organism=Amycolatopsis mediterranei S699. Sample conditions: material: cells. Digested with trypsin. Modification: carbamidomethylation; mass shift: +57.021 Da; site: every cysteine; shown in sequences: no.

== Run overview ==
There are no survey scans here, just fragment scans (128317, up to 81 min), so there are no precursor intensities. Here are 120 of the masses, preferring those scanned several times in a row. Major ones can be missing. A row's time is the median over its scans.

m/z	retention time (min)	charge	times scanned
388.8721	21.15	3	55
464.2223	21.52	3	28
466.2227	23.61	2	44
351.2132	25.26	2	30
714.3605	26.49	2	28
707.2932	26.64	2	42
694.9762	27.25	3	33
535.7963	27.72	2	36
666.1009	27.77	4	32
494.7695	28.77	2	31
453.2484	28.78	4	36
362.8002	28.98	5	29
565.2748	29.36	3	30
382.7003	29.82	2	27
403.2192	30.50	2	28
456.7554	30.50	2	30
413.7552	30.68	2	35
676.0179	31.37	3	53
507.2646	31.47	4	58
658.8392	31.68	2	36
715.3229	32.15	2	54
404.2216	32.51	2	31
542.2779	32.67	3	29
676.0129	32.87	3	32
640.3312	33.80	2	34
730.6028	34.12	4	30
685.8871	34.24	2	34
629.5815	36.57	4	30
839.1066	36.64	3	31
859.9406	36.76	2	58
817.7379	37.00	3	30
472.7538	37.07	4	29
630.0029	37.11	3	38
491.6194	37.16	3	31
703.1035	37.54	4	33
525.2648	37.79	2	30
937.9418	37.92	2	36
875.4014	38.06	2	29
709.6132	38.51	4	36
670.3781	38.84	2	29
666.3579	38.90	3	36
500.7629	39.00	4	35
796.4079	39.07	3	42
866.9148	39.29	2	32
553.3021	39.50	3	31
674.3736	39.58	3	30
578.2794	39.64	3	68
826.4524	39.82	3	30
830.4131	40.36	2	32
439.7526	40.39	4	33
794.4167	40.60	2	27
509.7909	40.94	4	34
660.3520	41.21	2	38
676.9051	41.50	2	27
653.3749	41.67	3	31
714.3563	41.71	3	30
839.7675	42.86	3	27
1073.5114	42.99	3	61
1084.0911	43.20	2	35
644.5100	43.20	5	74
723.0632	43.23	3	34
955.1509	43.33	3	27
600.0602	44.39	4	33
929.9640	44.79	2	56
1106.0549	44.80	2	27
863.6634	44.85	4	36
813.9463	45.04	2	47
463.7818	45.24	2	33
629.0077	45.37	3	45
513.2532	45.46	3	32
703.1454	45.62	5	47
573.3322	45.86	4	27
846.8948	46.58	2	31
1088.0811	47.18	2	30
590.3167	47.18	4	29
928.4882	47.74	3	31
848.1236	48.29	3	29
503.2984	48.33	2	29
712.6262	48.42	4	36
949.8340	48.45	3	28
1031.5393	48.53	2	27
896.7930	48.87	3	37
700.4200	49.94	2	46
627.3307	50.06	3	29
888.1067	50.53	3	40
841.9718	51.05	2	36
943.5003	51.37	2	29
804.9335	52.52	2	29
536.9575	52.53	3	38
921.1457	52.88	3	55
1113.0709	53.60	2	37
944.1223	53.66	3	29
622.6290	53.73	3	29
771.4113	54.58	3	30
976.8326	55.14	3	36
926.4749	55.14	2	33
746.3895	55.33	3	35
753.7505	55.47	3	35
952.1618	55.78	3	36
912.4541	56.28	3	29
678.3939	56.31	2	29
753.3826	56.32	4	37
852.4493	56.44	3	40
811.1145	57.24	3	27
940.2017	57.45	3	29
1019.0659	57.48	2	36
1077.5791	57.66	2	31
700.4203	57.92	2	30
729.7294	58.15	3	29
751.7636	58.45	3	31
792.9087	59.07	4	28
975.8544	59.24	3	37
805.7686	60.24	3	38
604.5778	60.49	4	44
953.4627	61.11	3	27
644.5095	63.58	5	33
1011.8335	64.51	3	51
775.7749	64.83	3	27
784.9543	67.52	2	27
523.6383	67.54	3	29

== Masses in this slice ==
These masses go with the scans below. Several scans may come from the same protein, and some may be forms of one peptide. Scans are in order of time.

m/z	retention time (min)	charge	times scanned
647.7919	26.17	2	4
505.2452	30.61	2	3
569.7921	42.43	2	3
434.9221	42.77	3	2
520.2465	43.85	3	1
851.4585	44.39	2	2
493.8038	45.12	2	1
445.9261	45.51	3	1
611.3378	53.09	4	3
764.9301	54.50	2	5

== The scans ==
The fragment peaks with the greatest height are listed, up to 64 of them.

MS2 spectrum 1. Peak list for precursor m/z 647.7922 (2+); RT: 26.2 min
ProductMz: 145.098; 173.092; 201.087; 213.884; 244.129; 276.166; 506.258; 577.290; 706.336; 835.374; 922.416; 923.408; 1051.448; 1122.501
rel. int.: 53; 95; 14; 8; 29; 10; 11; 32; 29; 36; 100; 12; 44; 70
Likeliest peptide: TAAESEEATETR
Probability correct: 0.99
Fragment assignments:
145.098	a2
173.092	b2
201.087	internal AE
244.129	b3
276.166	y2
506.258	y4
577.290	y5
706.336	y6
835.374	y7
922.416	y8
1051.448	y9
1122.501	y10

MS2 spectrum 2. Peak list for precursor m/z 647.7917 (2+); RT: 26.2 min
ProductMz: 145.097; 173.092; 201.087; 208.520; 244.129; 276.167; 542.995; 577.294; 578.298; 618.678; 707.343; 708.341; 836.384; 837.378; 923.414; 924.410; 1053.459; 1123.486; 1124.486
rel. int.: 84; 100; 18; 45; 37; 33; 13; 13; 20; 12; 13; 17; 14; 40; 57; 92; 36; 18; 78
Same precursor as scan 1 and at about the same time. Shared peaks include that scan's b2, b3, y2 and y5.
Likeliest peptide: TAAESEEATETR
Probability correct: 0.90
Fragment assignments:
145.097	a2
173.092	b2
244.129	b3
276.167	y2
577.294	y5

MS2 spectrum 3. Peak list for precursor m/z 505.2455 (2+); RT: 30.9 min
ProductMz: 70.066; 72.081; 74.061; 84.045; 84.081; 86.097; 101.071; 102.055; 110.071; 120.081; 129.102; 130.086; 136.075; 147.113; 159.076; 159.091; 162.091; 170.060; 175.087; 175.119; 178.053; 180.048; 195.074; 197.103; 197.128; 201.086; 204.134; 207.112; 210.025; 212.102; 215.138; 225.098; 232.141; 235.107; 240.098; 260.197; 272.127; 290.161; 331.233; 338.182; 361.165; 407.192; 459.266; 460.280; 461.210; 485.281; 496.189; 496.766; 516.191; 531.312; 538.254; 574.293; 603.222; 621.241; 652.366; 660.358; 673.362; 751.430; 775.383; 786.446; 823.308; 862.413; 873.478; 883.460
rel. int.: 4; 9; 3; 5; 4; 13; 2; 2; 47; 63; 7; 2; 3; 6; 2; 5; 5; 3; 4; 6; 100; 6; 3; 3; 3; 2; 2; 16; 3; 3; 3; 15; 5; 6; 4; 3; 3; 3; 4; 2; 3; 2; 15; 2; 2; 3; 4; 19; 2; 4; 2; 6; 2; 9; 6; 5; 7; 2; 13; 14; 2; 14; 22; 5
Likeliest peptide: FSDEAEALK
Probability correct: 0.99
Fragment assignments:
84.045	imm(E-H2O)
84.081	imm(K-NH3)
86.097	imm(L/I)
102.055	imm(E)
120.081	imm(F)
129.102	y1-H2O
130.086	y1-NH3
147.113	y1
207.112	a2
235.107	b2
260.197	y2
331.233	y3
460.280	y4
531.312	y5
660.358	y6
775.383	y7
862.413	y8
Another precursor seems to contribute: HSLVDGLNR [z=2] - y1 175.119, b2 225.098, b3 338.182, y4 459.266, y5 574.293, y6 673.362, y7 786.446, y8 873.478

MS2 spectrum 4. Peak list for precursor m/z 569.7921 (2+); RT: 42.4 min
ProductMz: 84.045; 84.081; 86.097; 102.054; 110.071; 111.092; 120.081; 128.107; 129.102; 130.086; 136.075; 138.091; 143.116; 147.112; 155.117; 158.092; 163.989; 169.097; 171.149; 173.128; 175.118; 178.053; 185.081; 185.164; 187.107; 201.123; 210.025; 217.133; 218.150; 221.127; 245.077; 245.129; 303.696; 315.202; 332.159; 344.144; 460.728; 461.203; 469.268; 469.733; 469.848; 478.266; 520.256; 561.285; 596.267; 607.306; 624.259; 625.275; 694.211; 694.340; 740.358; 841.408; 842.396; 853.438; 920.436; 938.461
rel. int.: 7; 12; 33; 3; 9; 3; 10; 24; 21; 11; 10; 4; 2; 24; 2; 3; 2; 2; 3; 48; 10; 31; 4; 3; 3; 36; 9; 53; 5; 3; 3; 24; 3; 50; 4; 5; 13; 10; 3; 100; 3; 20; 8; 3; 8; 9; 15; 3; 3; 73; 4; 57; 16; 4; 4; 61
Likeliest peptide: VTPFSEYPAK
Probability correct: 0.99
Fragment assignments:
84.045	imm(E-H2O)
84.081	imm(K-NH3)
102.054	imm(E)
120.081	imm(F)
129.102	y1-H2O
130.086	y1-NH3
136.075	imm(Y)
147.112	y1
169.097	internal PA
173.128	a2
201.123	b2
217.133	internal PF-CO
218.150	y2
245.129	internal PF
315.202	y3
332.159	internal PFS
460.728	y8-H2O++
461.203	internal PFSE
469.733	y8++
478.266	y4
520.256	y9++
607.306	y5
694.340	y6
841.408	y7
938.461	y8

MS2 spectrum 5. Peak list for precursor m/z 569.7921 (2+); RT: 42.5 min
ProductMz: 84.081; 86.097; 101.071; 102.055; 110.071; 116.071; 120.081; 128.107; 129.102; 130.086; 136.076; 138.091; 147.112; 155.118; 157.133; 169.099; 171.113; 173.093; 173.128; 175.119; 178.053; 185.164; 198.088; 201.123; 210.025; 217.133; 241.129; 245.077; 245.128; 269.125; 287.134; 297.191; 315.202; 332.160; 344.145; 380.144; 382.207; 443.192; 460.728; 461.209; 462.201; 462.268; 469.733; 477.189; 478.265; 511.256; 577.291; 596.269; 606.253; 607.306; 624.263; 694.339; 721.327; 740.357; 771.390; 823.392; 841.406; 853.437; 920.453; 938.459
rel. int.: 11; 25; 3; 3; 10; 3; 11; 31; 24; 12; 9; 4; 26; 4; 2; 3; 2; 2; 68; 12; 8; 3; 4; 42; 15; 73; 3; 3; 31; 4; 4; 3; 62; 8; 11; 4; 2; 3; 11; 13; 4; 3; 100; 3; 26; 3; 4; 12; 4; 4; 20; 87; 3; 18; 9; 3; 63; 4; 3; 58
The same precursor as scan 4 and at about the same time. Shared peaks include scan 4's y1, y3, y4, y5, y6, y7, y8 and y8++.
Likeliest peptide: VTPFSEYPAK
Probability correct: 0.99
Fragment assignments:
84.081	imm(K-NH3)
102.055	imm(E)
120.081	imm(F)
129.102	y1-H2O
130.086	y1-NH3
136.076	imm(Y)
147.112	y1
173.128	a2
201.123	b2
217.133	internal PF-CO
245.128	internal PF
297.191	y3-H2O
315.202	y3
332.160	internal PFS
380.144	internal SEY
460.728	y8-H2O++
469.733	y8++
478.265	y4
511.256	y9-H2O++
607.306	y5
624.263	internal PFSEY
694.339	y6
823.392	y7-H2O
841.406	y7
920.453	y8-H2O
938.459	y8

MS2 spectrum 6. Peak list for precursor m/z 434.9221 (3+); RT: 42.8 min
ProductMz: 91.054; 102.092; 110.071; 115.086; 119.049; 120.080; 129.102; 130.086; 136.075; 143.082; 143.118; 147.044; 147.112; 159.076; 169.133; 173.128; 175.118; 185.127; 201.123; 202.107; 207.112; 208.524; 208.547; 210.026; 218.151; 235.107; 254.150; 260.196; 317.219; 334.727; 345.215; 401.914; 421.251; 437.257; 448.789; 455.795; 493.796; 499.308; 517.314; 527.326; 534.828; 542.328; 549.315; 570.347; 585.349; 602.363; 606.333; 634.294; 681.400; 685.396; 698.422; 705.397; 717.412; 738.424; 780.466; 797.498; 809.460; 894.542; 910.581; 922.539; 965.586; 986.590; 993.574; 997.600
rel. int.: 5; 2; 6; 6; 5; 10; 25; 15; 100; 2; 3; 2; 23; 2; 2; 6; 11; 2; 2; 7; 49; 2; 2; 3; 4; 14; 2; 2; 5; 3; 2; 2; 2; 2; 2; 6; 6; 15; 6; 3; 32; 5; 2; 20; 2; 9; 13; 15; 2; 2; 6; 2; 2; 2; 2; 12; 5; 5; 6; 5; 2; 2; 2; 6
Likeliest peptide: YAASLVRPQGLK
Probability correct: 0.99
Fragment assignments:
115.086	internal AA-CO
129.102	y1-H2O
130.086	y1-NH3
136.075	imm(Y)
143.082	internal AA
147.112	y1
159.076	internal AS
173.128	internal SL-CO
201.123	internal SL
207.112	a2
235.107	b2
260.196	y2
317.219	y3
455.795	y8++
499.308	y9++
534.828	y10++
542.328	y5
570.347	y11++
681.400	y6-NH3
698.422	y6
780.466	y7-NH3
797.498	y7
910.581	y8

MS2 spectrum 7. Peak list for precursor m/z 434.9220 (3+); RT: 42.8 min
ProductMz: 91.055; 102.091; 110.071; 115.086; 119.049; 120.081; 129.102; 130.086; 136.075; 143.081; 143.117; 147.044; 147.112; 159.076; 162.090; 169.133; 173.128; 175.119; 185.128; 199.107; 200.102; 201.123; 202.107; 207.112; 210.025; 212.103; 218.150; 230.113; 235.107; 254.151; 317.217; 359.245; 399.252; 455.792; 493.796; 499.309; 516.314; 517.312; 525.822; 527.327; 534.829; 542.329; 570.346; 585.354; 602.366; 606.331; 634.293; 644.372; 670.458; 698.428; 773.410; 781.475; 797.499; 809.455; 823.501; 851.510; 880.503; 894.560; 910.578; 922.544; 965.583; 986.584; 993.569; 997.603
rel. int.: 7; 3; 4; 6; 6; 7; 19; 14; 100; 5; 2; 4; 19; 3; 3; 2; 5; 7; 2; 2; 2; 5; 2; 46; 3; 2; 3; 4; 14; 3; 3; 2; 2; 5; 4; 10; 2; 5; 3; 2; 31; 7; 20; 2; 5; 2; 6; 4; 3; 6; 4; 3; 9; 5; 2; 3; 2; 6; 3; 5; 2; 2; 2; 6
The same precursor as scan 6 and at about the same time. Shared peaks include scan 6's y5, y6, y7, y8, y8++, y9++, y10++ and y11++.
Likeliest peptide: YAASLVRPQGLK
Probability correct: 0.99
Fragment assignments:
115.086	internal AA-CO
129.102	y1-H2O
130.086	y1-NH3
136.075	imm(Y)
143.081	internal AA
147.112	y1
159.076	internal AS
173.128	internal SL-CO
201.123	internal SL
207.112	a2
212.103	internal AAS-H2O
230.113	internal AAS
235.107	b2
317.217	y3
399.252	y7++
455.792	y8++
499.309	y9++
525.822	y10-H2O++
534.829	y10++
542.329	y5
570.346	y11++
698.428	y6
797.499	y7
910.578	y8
997.603	y9

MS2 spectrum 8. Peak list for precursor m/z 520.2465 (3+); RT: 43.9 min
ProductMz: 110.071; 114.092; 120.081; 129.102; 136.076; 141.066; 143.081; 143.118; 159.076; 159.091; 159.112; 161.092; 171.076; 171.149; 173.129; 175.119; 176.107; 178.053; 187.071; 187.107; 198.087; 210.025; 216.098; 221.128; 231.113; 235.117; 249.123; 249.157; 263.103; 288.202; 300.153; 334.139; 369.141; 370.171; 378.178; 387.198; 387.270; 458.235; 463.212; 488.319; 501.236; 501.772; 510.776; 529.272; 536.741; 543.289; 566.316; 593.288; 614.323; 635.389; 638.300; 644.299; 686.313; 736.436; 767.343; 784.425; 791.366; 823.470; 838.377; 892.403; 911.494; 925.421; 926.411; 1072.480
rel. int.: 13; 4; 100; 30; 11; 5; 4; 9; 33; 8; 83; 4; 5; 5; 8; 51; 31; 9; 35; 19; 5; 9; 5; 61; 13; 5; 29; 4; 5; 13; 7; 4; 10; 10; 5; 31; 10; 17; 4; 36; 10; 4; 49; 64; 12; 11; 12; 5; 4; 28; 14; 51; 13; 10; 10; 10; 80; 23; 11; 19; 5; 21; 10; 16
Likeliest peptide: unidentified

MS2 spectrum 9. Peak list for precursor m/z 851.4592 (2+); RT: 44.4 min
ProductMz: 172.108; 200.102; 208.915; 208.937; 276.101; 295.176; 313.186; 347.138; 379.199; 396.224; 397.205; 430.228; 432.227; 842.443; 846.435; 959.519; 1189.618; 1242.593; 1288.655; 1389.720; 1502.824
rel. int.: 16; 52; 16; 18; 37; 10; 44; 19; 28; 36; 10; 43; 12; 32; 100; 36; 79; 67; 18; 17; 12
Likeliest peptide: QAITVTELPYGVGPEK
Probability correct: 0.90
Fragment assignments:
172.108	a2
200.102	b2
295.176	b3-H2O
313.186	b3
396.224	b4-H2O
397.205	b4-NH3
430.228	y4
842.443	prec-H2O++
846.435	y8
959.519	y9
1189.618	y11
1389.720	y13
1502.824	y14

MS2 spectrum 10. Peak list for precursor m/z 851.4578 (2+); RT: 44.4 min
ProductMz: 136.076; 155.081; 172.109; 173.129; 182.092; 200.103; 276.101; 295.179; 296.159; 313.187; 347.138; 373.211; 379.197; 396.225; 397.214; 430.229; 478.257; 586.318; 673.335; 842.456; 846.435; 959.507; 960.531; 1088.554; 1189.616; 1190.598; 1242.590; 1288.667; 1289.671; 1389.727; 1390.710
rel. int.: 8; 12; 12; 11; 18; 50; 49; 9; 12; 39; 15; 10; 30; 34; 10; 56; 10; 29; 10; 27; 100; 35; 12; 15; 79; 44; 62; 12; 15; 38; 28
The same precursor as scan 9 and at about the same time. Shared peaks include that scan's b2, b3, y4, y8, y9, y11 and y13.
Likeliest peptide: QAITVTELPYGVGPEK
Probability correct: 0.99
Fragment assignments:
136.076	imm(Y)
155.081	internal GP
172.109	a2
182.092	b2-H2O
200.103	b2
295.179	b3-H2O
296.159	b3-NH3
313.187	b3
373.211	y3
396.225	b4-H2O
397.214	b4-NH3
430.229	y4
586.318	y6
842.456	prec-H2O++
846.435	y8
959.507	y9
1088.554	y10
1189.616	y11
1288.667	y12
1289.671	y12 isotope
1389.727	y13

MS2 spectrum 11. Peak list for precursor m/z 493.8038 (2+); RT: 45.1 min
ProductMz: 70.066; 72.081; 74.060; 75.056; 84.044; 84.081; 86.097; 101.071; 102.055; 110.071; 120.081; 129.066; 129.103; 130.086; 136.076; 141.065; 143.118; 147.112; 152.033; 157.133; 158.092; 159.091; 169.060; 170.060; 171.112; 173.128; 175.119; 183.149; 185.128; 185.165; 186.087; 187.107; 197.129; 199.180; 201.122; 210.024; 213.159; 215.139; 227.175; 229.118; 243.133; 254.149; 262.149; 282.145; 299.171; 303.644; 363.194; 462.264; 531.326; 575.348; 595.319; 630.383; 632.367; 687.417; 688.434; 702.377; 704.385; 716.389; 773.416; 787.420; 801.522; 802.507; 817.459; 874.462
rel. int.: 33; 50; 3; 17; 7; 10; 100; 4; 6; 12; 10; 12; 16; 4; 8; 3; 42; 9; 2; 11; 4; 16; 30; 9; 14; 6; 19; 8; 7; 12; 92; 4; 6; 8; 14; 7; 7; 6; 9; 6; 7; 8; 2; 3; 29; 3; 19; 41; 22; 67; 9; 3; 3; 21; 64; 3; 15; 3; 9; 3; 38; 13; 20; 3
Likeliest peptide: GQILLVTSR
Probability correct: 0.99
Fragment assignments:
72.081	imm(V)
74.060	imm(T)
84.044	imm(Q-NH3)
86.097	imm(L/I)
101.071	imm(Q)
158.092	a2
169.060	b2-NH3
173.128	internal VT-CO
175.119	y1
185.165	internal LV-CO
186.087	b2
199.180	internal IL-CO
201.122	internal VT
213.159	internal LV
227.175	internal IL
262.149	y2
282.145	b3-NH3
299.171	b3
363.194	y3
462.264	y4
575.348	y5
688.434	y6
801.522	y7

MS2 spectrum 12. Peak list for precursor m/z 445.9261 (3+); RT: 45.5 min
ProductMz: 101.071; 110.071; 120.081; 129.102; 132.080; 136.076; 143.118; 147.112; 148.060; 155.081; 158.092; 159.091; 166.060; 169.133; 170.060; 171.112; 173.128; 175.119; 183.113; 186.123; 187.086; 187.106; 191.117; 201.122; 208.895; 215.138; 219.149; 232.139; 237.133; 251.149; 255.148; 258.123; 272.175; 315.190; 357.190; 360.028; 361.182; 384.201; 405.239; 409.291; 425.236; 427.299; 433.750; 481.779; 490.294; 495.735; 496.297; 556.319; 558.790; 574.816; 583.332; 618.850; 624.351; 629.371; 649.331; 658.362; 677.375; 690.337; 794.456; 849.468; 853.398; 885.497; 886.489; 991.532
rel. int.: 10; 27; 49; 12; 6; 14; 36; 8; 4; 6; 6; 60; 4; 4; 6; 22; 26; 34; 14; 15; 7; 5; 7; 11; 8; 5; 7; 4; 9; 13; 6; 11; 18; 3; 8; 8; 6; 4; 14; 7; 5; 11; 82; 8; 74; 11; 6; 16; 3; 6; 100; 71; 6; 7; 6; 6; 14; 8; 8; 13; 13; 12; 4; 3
Likeliest peptide: VAWIGPRPAAAAR
Probability correct: 0.99
Fragment assignments:
143.118	a2
155.081	internal GP
158.092	y1-NH3
159.091	imm(W)
171.112	b2
175.119	y1
258.123	internal AW
357.190	b3
405.239	y8++
425.236	y9-NH3++
433.750	y9++
481.779	y10-NH3++
490.294	y10++
556.319	y6
574.816	y11-NH3++
583.332	y11++
618.850	y12++
624.351	b6
849.468	y9-NH3

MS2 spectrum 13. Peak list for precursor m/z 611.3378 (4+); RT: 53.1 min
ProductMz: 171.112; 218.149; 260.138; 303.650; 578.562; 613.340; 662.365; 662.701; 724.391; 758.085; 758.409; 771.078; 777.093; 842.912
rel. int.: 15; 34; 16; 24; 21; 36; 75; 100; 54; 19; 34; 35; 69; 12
Likeliest peptide: no reliable match

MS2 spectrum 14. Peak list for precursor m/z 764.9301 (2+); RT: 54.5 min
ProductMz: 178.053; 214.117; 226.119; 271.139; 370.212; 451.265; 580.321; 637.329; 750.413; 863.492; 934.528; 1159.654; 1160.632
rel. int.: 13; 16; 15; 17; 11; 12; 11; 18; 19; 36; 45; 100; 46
Likeliest peptide: VGVNPQALLADLYR
Probability correct: 0.90
Fragment assignments:
214.117	internal VN
226.119	internal PQ
271.139	internal GVN
370.212	b4
451.265	y3
580.321	y10++
637.329	y5
750.413	y6
863.492	y7
934.528	y8
1159.654	y10

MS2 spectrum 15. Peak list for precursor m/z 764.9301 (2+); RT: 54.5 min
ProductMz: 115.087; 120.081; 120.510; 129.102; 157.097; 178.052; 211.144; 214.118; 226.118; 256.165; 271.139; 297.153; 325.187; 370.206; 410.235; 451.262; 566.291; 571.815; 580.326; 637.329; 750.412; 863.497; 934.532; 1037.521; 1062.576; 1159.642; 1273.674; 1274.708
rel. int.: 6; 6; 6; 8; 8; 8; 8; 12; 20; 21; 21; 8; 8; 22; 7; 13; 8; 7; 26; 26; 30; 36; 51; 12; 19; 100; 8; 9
Same precursor as scan 14 and at about the same time. Shared peaks include that scan's b4, y3, y5, y6, y7, y8, y10 and y10++.
Likeliest peptide: VGVNPQALLADLYR
Probability correct: 0.99
Fragment assignments:
129.102	a2
157.097	b2
214.118	internal VN
226.118	internal PQ
256.165	b3
271.139	internal GVN
297.153	internal PQA
370.206	b4
410.235	internal PQAL
451.262	y3
566.291	y4
571.815	y10-NH3++
580.326	y10++
637.329	y5
750.412	y6
863.497	y7
934.532	y8
1062.576	y9
1159.642	y10
1273.674	y11

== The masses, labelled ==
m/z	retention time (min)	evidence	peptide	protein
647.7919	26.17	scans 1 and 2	TAAESEEATETR	DNA topoisomerase (ATP-hydrolyzing) (A0A9R0U6Q3)
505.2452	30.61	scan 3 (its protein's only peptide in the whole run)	FSDEAEALK	Betaine-aldehyde dehydrogenase (A0A9R0NSA2) (rests on one peptide)
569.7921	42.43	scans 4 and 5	VTPFSEYPAK	DNA topoisomerase (ATP-hydrolyzing) (A0A9R0U6Q3)
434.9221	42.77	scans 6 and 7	YAASLVRPQGLK	DNA topoisomerase (ATP-hydrolyzing) (A0A9R0U6Q3)
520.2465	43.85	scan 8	no label	-
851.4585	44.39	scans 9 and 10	QAITVTELPYGVGPEK	DNA topoisomerase (ATP-hydrolyzing) (A0A9R0U6Q3)
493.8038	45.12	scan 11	GQILLVTSR	DNA topoisomerase (ATP-hydrolyzing) (A0A9R0U6Q3)
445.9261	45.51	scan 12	VAWIGPRPAAAAR	DNA topoisomerase (ATP-hydrolyzing) (A0A9R0U6Q3)
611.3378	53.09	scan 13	no label	-
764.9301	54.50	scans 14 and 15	VGVNPQALLADLYR	DNA topoisomerase (ATP-hydrolyzing) (A0A9R0U6Q3)

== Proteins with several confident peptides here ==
- Scans 1, 2, 4, 5, 6, 7, 9, 10, 11, 12, 14 and 15: 7 peptides of DNA topoisomerase (ATP-hydrolyzing) (RAM_06580, A0A9R0U6Q3). These scans cover residues 272-287, 326-339, 542-553, 574-582, 698-709, 752-761 and 782-794 of its 828 residues.